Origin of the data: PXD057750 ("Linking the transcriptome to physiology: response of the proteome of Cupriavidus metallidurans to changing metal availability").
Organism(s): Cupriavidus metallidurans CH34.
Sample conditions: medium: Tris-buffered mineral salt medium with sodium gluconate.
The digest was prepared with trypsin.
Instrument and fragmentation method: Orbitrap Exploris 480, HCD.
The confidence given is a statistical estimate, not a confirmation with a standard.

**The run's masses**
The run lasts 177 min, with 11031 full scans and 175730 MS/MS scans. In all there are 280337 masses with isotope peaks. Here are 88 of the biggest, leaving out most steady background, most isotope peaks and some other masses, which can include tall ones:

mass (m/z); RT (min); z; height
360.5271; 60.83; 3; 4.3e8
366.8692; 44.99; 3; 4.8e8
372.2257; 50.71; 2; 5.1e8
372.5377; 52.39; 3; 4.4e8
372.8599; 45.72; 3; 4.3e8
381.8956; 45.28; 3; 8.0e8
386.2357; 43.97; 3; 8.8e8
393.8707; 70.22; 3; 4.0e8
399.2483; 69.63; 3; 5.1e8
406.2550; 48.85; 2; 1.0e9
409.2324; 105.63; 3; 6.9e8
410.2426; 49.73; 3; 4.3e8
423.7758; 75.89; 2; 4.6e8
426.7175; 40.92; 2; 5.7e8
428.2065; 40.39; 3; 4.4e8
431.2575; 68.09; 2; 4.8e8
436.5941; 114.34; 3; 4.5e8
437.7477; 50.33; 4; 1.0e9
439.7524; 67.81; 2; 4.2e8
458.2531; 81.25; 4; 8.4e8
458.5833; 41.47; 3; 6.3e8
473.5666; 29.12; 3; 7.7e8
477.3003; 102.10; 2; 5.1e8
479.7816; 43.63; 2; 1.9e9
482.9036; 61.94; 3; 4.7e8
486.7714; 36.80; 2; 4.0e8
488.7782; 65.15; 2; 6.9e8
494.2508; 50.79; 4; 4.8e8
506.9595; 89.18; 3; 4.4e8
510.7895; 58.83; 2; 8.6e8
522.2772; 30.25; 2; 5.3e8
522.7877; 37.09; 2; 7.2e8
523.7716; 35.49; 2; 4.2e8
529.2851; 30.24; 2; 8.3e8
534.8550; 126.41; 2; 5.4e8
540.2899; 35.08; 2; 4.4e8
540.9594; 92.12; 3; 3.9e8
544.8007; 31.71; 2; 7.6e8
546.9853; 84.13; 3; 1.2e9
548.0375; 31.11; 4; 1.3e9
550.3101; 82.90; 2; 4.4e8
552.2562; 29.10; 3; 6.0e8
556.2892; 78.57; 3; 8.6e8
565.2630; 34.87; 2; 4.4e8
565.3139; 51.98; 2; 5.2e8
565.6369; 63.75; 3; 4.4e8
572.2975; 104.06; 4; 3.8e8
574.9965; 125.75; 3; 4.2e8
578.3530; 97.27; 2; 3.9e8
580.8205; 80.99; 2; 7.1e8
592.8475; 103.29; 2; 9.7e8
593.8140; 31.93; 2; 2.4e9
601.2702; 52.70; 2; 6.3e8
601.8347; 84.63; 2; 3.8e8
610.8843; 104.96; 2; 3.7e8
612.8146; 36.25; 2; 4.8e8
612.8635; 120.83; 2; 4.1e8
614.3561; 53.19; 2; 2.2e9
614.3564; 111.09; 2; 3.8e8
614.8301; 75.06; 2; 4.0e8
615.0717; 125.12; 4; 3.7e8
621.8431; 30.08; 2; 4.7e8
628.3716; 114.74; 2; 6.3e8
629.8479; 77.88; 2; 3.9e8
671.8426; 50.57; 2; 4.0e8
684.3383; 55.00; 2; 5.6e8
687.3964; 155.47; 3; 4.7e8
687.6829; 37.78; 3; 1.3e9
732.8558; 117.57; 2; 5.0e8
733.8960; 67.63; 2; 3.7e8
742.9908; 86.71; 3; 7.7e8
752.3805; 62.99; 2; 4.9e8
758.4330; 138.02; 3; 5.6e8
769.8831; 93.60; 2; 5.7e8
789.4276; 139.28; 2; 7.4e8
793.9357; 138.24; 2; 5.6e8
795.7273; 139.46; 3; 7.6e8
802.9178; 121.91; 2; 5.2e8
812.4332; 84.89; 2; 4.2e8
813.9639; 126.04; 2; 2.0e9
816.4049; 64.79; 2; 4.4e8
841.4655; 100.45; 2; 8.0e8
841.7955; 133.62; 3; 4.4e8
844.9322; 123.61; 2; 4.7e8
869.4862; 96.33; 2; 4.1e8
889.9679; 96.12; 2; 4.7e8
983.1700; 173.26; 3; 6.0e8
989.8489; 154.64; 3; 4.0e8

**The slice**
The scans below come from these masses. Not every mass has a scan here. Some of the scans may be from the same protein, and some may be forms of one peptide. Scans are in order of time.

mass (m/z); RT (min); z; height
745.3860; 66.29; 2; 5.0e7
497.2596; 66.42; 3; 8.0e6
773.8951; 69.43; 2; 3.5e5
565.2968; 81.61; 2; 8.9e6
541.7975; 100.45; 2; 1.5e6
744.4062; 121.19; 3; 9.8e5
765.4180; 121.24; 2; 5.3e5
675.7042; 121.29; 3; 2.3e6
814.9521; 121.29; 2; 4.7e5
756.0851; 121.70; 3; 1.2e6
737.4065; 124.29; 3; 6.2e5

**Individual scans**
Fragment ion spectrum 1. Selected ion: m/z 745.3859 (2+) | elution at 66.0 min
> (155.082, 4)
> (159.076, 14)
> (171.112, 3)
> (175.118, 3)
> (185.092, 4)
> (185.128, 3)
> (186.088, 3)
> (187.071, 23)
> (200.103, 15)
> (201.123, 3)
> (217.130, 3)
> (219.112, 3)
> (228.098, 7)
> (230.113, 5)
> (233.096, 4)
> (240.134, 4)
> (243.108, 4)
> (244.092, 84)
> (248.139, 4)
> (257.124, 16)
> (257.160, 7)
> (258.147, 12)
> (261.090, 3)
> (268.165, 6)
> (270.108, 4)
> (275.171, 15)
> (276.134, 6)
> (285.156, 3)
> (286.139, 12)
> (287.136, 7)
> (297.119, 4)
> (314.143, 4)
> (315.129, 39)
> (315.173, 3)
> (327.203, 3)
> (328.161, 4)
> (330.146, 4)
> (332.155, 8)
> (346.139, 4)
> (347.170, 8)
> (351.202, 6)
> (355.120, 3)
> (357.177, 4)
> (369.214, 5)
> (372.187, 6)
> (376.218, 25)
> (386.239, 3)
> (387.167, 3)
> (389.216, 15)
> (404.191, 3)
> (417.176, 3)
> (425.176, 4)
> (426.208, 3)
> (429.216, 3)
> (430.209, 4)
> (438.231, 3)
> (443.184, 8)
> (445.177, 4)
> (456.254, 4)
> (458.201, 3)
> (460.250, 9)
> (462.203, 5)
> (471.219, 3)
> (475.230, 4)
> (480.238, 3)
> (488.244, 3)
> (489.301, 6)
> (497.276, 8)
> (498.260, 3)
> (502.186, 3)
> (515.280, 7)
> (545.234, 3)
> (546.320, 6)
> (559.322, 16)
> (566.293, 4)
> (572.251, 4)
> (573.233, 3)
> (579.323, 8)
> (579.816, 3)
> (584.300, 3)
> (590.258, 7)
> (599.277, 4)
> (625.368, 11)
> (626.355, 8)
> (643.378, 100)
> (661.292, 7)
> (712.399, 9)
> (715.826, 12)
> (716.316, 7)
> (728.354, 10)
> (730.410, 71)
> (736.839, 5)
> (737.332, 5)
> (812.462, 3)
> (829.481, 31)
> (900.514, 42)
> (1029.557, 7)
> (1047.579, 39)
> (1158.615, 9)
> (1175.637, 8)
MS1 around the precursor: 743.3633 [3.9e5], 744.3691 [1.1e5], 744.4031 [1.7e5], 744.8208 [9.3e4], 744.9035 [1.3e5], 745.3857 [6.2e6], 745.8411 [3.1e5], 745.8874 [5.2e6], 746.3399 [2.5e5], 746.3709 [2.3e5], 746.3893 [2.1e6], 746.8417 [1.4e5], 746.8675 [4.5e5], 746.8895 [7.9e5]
Matches:
* DAGAQFAVSPGLTQK	0.99
Fragment ions: 155.082 internal PG, 159.076 a2+, 171.112 internal AV, 185.092 internal SP, 187.071 b2+, 200.103 internal AQ, 219.112 internal FA, 230.113 internal TQ, 244.092 b3+, 248.139 internal QF-CO, 257.124 internal GAQ, 257.160 y2-H2O+, 258.147 y2-NH3+, 268.165 internal PGL, 275.171 y2+, 276.134 internal QF, 287.136 a4+, 297.119 b4-H2O+, 315.129 b4+, 328.161 internal AGAQ, 347.170 internal AQF, 369.214 internal PGLT, 376.218 y3+, 404.191 internal GAQF, 425.176 b5-H2O+, 443.184 b5+, 489.301 y4+, 546.320 y5+, 572.251 b6-H2O+, 573.233 b6-NH3+, 579.323 y11-H2O++, 579.816 y11-NH3++, 590.258 b6+, 625.368 y6-H2O+, 626.355 y6-NH3+, 643.378 y6+, 661.292 b7+, 712.399 y7-H2O+, 730.410 y7+, 829.481 y8+, 900.514 y9+, 1047.579 y10+, 1158.615 y11-NH3+, 1175.637 y11+

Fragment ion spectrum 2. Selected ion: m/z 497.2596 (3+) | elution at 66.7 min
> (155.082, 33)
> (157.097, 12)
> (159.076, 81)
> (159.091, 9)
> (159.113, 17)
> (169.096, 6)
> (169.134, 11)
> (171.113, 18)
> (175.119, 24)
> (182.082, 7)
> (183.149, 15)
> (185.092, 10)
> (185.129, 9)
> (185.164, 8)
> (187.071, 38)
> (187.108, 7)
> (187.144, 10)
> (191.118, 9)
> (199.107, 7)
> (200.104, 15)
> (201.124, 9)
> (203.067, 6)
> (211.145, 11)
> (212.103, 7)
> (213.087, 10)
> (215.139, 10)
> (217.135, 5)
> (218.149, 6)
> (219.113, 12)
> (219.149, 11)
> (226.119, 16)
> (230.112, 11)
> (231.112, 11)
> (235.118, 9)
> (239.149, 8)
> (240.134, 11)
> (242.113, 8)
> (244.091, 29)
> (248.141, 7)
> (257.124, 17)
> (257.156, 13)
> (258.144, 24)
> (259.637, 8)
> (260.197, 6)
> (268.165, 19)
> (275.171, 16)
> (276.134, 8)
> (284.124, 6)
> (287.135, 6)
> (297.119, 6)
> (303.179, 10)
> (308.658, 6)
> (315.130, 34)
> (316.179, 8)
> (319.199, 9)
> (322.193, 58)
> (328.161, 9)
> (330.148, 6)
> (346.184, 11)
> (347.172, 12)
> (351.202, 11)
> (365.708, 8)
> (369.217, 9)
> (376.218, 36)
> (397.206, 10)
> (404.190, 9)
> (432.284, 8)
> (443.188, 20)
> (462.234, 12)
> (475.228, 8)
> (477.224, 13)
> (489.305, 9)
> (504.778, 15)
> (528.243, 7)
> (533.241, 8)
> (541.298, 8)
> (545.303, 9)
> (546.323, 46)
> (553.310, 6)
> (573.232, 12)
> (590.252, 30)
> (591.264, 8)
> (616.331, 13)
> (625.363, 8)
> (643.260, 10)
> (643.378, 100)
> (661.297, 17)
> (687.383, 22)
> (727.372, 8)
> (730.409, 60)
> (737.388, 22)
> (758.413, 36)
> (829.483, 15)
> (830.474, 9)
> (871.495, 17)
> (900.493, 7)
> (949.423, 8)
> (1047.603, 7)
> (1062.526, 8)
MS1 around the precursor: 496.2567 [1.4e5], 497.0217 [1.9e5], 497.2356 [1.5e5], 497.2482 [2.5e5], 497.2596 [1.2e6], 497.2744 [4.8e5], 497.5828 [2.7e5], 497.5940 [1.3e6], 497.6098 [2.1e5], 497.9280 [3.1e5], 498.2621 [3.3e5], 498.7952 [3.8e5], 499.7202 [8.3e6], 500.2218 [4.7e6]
Same neutral mass as scan 1, in a different charge state. The peaks in common include scan 1's b7+, y2+, y3+, y4+, y5+, y6+, y7+ and y8+.
Matches:
* DAGAQFAVSPGLTQK	0.99
Fragment ions: 155.082 internal PG, 157.097 internal SP-CO, 159.076 a2+, 159.113 internal VS-CO, 169.096 internal VS-H2O, 171.113 internal AV, 185.092 internal SP, 187.071 b2+, 187.108 internal VS, 187.144 internal LT-CO, 191.118 internal FA-CO, 200.104 internal AQ, 212.103 internal TQ-H2O, 215.139 internal LT, 219.113 internal FA, 230.112 internal TQ, 242.113 internal SPG, 244.091 b3+, 248.141 internal QF-CO, 257.124 internal GAQ, 258.144 y2-NH3+, 268.165 internal PGL, 275.171 y2+, 276.134 internal QF, 287.135 a4+, 297.119 b4-H2O+, 315.130 b4+, 322.193 y6++, 328.161 internal AGAQ, 347.172 internal AQF, 365.708 y7++, 376.218 y3+, 404.190 internal GAQF, 443.188 b5+, 489.305 y4+, 546.323 y5+, 573.232 b6-NH3+, 590.252 b6+, 625.363 y6-H2O+, 643.378 y6+, 661.297 b7+, 730.409 y7+, 829.483 y8+

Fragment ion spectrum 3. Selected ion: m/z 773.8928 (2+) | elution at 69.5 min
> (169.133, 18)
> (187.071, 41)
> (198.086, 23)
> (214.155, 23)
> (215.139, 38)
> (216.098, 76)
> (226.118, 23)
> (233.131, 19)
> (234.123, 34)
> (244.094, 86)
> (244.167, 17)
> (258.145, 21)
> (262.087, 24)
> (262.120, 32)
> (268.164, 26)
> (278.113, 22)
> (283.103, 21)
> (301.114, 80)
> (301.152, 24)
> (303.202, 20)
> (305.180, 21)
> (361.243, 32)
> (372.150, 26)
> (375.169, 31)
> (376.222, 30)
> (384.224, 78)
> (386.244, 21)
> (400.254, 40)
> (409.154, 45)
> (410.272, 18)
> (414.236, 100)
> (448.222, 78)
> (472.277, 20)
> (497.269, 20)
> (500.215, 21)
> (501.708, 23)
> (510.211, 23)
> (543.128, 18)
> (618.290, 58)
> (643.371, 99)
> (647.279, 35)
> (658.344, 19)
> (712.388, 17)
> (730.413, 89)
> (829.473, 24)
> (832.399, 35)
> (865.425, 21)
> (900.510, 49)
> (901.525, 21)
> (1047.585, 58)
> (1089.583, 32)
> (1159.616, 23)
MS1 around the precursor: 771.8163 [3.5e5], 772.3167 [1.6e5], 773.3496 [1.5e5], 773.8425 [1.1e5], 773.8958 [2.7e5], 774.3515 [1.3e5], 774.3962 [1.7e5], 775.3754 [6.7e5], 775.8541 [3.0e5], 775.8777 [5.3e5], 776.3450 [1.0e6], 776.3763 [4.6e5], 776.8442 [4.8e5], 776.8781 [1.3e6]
Against scan 1, the neutral mass is about 57.01 Da heavier. The peaks in common include scan 1's y3+, y6+, y7+, y8+, y9+ and y10+. Shifted by that mass: that scan's b3+ to 301.114, b4+ to 372.150, b6+ to 647.279.
Matches:
* [Carbamidomethyl]-DAGAQFAVSPGLTQK	0.60
* D[Carbamidomethyl]AGAQFAVSPGLTQK	0.10
Fragment ions for the first candidate: 216.098 a2+, 244.094 b2+, 258.145 y2-NH3+, 268.164 internal PGL, 283.103 b3-H2O+, 301.114 b3+, 372.150 b4+, 376.222 y3+, 472.277 y4-NH3+, 497.269 internal PGLTQ, 500.215 b5+, 643.371 y6+, 647.279 b6+, 712.388 y7-H2O+, 730.413 y7+, 829.473 y8+, 900.510 y9+, 1047.585 y10+

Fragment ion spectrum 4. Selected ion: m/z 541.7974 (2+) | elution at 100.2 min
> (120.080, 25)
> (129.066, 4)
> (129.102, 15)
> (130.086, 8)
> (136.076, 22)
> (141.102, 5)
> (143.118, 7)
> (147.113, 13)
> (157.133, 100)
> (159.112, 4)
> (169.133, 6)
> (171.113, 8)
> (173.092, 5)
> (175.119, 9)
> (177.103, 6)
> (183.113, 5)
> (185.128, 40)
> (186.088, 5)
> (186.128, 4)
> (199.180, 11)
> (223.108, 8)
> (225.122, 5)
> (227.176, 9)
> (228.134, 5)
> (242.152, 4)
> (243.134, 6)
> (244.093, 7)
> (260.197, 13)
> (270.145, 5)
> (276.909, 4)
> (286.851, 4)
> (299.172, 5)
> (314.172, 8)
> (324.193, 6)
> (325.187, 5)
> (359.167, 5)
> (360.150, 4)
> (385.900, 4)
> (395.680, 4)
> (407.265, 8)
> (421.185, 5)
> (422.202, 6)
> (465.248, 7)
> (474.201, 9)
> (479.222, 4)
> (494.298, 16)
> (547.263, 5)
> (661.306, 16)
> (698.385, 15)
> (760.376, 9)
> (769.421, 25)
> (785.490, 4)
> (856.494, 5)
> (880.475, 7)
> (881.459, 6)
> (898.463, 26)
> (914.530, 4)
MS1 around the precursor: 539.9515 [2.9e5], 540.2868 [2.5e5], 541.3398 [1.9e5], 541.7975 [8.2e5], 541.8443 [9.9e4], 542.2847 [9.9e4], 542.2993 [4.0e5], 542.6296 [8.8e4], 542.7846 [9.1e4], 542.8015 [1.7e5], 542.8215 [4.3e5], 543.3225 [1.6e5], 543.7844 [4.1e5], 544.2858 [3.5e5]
Matches:
* ALEAGFSFLK	0.99
Fragment ions: 120.080 imm(F), 129.066 internal AG, 129.102 y1-H2O+, 130.086 y1-NH3+, 147.113 y1+, 157.133 a2+, 185.128 b2+, 225.122 internal LE-H2O, 243.134 internal LE, 260.197 y2+, 314.172 b3+, 407.265 y3+, 494.298 y4+, 698.385 y6+, 769.421 y7+, 898.463 y8+

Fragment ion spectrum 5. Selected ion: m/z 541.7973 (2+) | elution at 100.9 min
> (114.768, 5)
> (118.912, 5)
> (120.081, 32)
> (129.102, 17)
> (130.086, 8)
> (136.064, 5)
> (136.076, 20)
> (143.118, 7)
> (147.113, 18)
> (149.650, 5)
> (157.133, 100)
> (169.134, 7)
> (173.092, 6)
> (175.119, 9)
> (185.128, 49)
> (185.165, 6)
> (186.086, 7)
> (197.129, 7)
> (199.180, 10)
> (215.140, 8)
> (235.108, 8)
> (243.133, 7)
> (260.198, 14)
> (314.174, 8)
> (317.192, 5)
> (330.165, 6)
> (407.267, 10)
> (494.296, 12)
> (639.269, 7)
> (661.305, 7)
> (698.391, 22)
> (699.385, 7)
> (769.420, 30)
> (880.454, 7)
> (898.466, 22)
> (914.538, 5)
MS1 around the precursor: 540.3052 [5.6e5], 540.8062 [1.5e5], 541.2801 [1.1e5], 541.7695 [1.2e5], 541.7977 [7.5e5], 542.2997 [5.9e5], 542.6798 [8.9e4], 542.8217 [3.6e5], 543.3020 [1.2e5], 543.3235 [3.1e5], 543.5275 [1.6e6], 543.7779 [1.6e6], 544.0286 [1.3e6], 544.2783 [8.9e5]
Same precursor as scan 4. Recurring here: scan 4's b3+, y1+, y2+, y3+, y4+, y6+, y7+ and y8+.
Matches:
* ALEAGFSFLK	0.99
Fragment ions: 120.081 imm(F), 129.102 y1-H2O+, 130.086 y1-NH3+, 147.113 y1+, 157.133 a2+, 185.128 b2+, 215.140 internal LE-CO, 235.108 internal FS, 243.133 internal LE, 260.198 y2+, 314.174 b3+, 407.267 y3+, 494.296 y4+, 698.391 y6+, 769.420 y7+, 880.454 y8-H2O+, 898.466 y8+

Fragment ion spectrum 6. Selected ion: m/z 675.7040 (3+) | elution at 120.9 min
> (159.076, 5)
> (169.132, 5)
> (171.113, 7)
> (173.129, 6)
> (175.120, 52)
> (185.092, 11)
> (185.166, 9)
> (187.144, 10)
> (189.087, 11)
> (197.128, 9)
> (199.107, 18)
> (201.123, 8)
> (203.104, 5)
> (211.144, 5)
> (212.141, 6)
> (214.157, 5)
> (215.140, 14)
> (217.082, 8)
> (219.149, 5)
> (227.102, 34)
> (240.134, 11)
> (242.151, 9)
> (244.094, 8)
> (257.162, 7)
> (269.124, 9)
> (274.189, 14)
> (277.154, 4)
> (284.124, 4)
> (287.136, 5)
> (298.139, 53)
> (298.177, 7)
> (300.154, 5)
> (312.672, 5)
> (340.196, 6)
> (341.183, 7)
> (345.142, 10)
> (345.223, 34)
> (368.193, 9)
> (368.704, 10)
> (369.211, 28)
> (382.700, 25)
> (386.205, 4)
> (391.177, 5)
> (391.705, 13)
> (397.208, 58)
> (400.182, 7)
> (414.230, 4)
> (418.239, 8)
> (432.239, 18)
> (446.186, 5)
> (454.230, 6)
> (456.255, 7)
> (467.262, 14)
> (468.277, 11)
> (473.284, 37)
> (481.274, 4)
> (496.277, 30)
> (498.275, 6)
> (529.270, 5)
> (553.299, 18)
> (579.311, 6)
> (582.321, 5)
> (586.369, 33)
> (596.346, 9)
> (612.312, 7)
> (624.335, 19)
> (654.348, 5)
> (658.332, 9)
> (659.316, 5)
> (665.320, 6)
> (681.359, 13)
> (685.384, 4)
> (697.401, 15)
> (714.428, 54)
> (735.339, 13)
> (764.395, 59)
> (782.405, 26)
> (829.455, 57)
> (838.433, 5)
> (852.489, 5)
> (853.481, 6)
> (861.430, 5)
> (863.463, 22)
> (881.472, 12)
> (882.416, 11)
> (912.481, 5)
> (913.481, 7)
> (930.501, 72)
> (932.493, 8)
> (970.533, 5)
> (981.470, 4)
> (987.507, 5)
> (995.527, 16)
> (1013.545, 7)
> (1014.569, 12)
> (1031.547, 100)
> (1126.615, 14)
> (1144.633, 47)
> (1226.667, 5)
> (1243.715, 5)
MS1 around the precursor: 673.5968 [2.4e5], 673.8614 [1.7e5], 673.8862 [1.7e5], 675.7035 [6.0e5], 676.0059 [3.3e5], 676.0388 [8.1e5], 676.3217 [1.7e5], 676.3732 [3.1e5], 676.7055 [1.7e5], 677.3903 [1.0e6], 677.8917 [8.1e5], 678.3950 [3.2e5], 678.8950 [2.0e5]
Matches:
* PEAVVGAGTVLTTDQLQAVR	0.99
Fragment ions: 159.076 internal GT, 171.113 internal AV, 173.129 internal TV-CO, 175.120 y1+, 185.092 internal TT-H2O, 187.144 internal LT-CO, 189.087 internal TD-CO, 197.128 internal LT-H2O, 199.107 a2+, 201.123 internal TV, 203.104 internal TT, 214.157 internal QL-CO, 215.140 internal LT, 217.082 internal TD, 227.102 b2+, 242.151 internal QL, 244.094 internal DQ, 257.162 y2-NH3+, 274.189 y2+, 287.136 internal GAGT, 298.139 b3+, 300.154 internal EAV, 345.142 internal TDQ, 345.223 y3+, 369.211 a4+, 397.208 b4+, 446.186 internal TTDQ, 456.255 y4-NH3+, 473.284 y4+, 496.277 b5+, 553.299 b6+, 586.369 y5+, 624.335 b7+, 681.359 b8+, 697.401 y6-NH3+, 714.428 y6+, 764.395 b9-H2O+, 782.405 b9+, 829.455 y7+, 853.481 a10+, 863.463 b10-H2O+, 881.472 b10+, 913.481 y8-NH3+, 930.501 y8+, 1013.545 y9-H2O+, 1031.547 y9+, 1126.615 y10-H2O+, 1144.633 y10+, 1226.667 y11-NH3+

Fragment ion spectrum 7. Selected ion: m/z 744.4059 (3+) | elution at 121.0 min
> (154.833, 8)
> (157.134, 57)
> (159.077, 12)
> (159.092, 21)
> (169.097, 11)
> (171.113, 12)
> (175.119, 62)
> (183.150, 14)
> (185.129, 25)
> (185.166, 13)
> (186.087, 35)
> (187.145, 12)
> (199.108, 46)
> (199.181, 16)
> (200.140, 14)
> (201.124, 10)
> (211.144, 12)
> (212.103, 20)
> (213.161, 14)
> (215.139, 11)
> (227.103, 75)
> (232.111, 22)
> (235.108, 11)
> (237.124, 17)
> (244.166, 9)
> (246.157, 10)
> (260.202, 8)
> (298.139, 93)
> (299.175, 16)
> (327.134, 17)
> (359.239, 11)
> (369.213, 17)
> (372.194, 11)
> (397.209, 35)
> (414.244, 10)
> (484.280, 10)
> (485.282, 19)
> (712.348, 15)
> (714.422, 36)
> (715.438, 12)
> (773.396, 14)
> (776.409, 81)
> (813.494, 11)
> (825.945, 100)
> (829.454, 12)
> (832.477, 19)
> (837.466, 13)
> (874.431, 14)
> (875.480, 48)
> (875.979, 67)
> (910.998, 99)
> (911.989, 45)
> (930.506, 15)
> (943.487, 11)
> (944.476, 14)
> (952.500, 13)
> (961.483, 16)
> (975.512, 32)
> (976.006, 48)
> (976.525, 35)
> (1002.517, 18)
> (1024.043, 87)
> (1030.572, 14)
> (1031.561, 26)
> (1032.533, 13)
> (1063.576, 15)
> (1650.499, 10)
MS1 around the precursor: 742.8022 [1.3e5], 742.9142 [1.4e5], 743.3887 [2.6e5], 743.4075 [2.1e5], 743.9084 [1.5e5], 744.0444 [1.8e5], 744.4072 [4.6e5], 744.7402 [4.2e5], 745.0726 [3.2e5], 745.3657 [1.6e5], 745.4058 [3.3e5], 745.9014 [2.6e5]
Matches: unassigned

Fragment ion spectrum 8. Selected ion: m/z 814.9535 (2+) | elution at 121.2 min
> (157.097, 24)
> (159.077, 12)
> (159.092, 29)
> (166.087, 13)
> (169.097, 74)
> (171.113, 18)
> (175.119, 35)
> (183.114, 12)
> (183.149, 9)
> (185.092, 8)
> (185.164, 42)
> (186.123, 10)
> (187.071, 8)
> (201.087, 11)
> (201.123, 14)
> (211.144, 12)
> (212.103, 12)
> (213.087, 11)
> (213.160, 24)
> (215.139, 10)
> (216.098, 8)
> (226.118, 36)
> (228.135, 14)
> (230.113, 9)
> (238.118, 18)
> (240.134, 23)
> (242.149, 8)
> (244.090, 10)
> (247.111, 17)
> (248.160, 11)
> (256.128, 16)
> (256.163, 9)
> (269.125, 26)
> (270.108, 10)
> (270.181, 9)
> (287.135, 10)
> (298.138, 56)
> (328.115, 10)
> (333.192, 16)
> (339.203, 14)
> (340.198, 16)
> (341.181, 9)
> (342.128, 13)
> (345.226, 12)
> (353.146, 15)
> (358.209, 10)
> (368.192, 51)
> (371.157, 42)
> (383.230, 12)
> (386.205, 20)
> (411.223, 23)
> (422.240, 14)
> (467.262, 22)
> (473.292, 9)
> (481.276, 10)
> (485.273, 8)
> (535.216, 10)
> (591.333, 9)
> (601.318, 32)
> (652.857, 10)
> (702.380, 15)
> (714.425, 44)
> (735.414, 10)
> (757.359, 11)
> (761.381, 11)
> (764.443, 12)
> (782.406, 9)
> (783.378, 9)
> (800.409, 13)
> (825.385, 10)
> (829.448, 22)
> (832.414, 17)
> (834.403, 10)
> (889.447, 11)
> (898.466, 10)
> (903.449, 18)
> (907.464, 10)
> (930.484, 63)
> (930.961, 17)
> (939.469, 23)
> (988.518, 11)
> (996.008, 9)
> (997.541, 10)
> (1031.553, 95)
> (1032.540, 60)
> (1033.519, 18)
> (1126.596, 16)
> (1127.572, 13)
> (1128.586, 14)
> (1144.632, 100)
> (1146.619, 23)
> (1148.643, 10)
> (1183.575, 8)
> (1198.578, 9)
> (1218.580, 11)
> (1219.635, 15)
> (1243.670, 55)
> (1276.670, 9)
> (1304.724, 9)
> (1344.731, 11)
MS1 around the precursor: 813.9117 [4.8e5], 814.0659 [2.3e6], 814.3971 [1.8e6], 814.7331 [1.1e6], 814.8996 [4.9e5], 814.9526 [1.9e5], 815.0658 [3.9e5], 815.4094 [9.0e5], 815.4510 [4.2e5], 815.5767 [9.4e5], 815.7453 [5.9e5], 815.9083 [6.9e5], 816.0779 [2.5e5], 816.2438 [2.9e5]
Compared with scan 6, the neutral mass is about 396.20 Da lighter. The two peak together, so the shorter may have broken off the longer in the ion source. Shared peaks include that scan's y1+, y3+, y4+, y6+, y7+, y8+, y9+ and y10+. Shifted by that mass: that scan's b6+ to 157.097 (b2+ here), b7+ to 228.135 (b3+ here), b9+ to 386.205 (b5+ here), b10+ to 485.273 (b6+ here).
Matches:
* VGAGTVLTTDQLQAVR	0.99
Fragment ions: 157.097 b2+, 175.119 y1+, 212.103 internal AGT-H2O, 228.135 b3+, 230.113 internal AGT, 287.135 internal GAGT, 345.226 y3+, 358.209 a5+, 368.192 b5-H2O+, 386.205 b5+, 467.262 b6-H2O+, 473.292 y4+, 485.273 b6+, 714.425 y6+, 829.448 y7+, 930.484 y8+, 1031.553 y9+, 1144.632 y10+, 1344.731 y12+

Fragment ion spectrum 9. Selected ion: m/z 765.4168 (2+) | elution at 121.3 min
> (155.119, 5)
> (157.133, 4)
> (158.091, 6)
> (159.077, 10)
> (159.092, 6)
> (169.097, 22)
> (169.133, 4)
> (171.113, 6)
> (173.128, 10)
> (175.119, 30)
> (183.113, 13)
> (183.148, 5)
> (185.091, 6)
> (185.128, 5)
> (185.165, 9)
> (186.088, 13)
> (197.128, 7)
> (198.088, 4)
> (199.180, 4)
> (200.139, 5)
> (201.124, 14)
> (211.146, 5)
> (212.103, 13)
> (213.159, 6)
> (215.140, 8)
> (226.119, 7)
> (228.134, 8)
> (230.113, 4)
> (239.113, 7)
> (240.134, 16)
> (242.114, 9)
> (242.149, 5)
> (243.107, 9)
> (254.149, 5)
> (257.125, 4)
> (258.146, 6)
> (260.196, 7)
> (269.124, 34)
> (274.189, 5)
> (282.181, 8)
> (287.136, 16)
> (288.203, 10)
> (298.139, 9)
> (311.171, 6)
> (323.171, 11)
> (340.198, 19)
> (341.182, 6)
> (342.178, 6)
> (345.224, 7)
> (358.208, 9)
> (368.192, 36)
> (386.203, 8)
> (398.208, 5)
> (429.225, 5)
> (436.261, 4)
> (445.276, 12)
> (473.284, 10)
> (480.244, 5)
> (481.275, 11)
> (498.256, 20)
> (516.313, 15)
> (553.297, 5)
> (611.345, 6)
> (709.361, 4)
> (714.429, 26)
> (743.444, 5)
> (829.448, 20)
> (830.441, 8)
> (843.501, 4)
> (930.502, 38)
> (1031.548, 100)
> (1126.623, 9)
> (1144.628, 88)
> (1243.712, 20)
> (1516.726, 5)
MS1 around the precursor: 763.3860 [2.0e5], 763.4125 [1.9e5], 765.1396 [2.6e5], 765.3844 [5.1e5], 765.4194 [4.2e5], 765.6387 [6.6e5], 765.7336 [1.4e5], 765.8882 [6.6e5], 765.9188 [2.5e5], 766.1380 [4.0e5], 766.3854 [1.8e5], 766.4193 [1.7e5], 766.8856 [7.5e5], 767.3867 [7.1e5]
Compared with scan 8, this peptide measures about 99.07 Da lighter. Recurring here: scan 8's y1+, y3+, y4+, y6+, y7+, y8+, y9+ and y10+. Moved by the same mass: that scan's b5+ to 287.136 (b4+ here), b6+ to 386.203 (b5+ here).
Matches:
* GAGTVLTTDQLQAVR	0.99
Fragment ions: 158.091 a3+, 159.077 internal GT, 171.113 internal AV, 173.128 internal TV-CO, 175.119 y1+, 183.113 internal TV-H2O, 185.165 internal VL-CO, 186.088 b3+, 197.128 internal LT-H2O, 201.124 internal TV, 212.103 internal AGT-H2O, 213.159 internal VL, 215.140 internal LT, 230.113 internal AGT, 240.134 internal GTV-H2O, 242.149 internal QL, 258.146 internal GTV, 269.124 b4-H2O+, 274.189 y2+, 287.136 b4+, 345.224 y3+, 358.208 a5+, 368.192 b5-H2O+, 386.203 b5+, 473.284 y4+, 481.275 b6-H2O+, 714.429 y6+, 829.448 y7+, 930.502 y8+, 1031.548 y9+, 1126.623 y10-H2O+, 1144.628 y10+, 1243.712 y11+

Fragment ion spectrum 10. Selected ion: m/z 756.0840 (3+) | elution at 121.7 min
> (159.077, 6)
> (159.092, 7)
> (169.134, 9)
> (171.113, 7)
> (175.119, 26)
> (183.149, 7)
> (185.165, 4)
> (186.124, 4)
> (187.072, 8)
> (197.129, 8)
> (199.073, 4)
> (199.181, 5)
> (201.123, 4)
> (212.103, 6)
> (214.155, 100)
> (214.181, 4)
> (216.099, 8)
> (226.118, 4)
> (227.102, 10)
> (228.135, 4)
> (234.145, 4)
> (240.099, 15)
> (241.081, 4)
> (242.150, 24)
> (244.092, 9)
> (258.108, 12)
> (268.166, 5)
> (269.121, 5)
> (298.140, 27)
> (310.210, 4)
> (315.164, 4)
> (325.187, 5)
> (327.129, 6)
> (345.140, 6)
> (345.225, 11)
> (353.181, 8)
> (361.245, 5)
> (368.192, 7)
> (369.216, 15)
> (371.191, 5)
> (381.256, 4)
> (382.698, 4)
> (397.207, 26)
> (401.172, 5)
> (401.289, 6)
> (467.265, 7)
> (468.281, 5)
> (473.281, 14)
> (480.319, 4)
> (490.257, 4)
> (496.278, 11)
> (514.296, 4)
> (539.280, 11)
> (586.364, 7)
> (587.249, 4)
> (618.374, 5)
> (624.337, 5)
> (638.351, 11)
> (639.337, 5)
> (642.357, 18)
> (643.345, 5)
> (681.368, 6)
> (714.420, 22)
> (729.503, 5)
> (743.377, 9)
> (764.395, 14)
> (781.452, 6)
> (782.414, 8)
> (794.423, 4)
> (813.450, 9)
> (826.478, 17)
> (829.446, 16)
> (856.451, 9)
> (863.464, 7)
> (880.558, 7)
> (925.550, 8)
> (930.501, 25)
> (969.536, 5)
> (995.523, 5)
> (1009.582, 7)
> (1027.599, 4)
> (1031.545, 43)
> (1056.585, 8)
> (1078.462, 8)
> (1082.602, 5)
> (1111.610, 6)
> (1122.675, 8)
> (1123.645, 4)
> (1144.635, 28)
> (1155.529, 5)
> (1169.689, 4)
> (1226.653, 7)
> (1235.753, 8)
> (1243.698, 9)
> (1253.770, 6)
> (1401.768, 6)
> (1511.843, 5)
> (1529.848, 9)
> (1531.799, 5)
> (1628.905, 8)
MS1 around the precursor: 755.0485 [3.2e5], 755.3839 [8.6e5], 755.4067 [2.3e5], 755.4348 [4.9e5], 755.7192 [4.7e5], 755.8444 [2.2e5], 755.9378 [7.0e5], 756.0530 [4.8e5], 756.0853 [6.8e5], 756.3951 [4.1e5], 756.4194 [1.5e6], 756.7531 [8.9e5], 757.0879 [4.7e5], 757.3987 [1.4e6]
Compared with scan 6, the neutral mass is about 241.14 Da heavier. Shared peaks include that scan's y3+, y4+, y5+, y6+, y7+, y8+, y9+ and y10+. Shifted by that mass: that scan's b3+ to 539.280 (b5+ here), b4+ to 638.351 (b6+ here).
Matches:
* [Carbamidomethyl]-ALPEAVVGAGTVLTTDQLQAVR	0.70
Fragment ions: 175.119 y1+, 214.155 a2+, 228.135 internal VGA, 242.150 b2+, 298.140 internal PEA, 327.129 internal TDQ-H2O, 345.140 internal TDQ, 345.225 y3+, 397.207 internal PEAV, 473.281 y4+, 496.278 internal PEAVV, 539.280 b5+, 586.364 y5+, 638.351 b6+, 714.420 y6+, 829.446 y7+, 930.501 y8+, 1031.545 y9+, 1144.635 y10+, 1226.653 y11-NH3+, 1243.698 y11+, 1401.768 y13+, 1529.848 y15+, 1628.905 y16+

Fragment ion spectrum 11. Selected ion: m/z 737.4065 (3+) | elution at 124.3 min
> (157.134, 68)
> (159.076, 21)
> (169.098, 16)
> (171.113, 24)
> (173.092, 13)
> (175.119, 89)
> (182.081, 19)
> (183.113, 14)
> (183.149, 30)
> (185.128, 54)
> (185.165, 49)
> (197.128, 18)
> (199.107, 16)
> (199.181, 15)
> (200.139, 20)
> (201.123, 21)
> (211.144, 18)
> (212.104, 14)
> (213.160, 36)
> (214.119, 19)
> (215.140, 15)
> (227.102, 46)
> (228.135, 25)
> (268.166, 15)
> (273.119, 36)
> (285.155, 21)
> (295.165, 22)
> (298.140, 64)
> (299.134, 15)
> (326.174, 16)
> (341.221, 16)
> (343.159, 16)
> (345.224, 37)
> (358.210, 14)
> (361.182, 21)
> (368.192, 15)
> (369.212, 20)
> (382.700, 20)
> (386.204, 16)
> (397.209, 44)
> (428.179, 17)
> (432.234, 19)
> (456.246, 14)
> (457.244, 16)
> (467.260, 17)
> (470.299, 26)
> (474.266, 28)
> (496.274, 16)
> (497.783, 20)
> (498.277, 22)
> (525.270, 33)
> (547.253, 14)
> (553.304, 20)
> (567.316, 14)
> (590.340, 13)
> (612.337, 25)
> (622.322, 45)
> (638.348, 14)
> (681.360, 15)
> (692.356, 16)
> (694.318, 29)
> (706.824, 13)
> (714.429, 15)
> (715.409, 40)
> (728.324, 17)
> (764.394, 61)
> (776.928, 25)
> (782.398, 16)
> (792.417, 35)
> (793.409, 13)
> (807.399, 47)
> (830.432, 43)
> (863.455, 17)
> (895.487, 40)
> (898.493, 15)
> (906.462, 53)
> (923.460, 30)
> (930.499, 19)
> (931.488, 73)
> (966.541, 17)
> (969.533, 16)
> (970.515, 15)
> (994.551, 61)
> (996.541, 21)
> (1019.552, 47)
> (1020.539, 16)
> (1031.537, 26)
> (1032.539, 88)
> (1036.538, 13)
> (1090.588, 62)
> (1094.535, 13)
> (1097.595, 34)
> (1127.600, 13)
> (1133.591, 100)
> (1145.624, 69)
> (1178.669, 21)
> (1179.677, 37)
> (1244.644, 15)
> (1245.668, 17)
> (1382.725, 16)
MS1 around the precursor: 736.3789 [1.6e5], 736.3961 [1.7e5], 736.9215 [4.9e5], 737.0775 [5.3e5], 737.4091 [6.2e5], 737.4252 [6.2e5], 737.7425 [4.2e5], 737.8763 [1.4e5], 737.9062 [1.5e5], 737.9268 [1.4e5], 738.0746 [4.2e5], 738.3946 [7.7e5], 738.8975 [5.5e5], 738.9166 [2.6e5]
Matches:
* ALPEAVVGAGTVLTTDQLQ[Deamidated]AVR	0.85
Fragment ions: 157.134 a2+, 175.119 y1+, 185.128 b2+, 228.135 internal VGA, 285.155 internal VGAG, 298.140 internal PEA, 345.224 y3+, 358.210 y6++, 397.209 internal PEAV, 457.244 y4-NH3+, 474.266 y4+, 496.274 internal PEAVV, 715.409 y6+, 830.432 y7+, 931.488 y8+, 966.541 b11+, 1032.539 y9+, 1127.600 y10-H2O+, 1145.624 y10+, 1178.669 b13+

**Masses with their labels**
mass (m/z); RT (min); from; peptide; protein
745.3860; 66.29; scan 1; DAGAQFAVSPGLTQK; eda
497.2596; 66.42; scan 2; DAGAQFAVSPGLTQK; eda
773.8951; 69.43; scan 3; [Carbamidomethyl]-DAGAQFAVSPGLTQK (uncertain); eda, if the peptide is right
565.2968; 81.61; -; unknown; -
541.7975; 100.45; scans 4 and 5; ALEAGFSFLK; eda
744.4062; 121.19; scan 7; unknown; -
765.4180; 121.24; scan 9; GAGTVLTTDQLQAVR; eda
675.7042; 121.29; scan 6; PEAVVGAGTVLTTDQLQAVR; eda
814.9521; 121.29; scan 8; VGAGTVLTTDQLQAVR; eda
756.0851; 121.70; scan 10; [Carbamidomethyl]-ALPEAVVGAGTVLTTDQLQAVR (uncertain); eda, if the peptide is right
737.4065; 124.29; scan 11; ALPEAVVGAGTVLTTDQLQ[Deamidated]AVR; eda

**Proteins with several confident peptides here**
- Scans 1, 2, 4, 5, 6, 8, 9 and 11: 6 peptides of 2-dehydro-3-deoxy-phosphogluconate aldolase (eda, Q1LDZ6). These scans cover residues 63-99 and 124-133 of its 213 residues. Scans 3 and 10 may belong here too.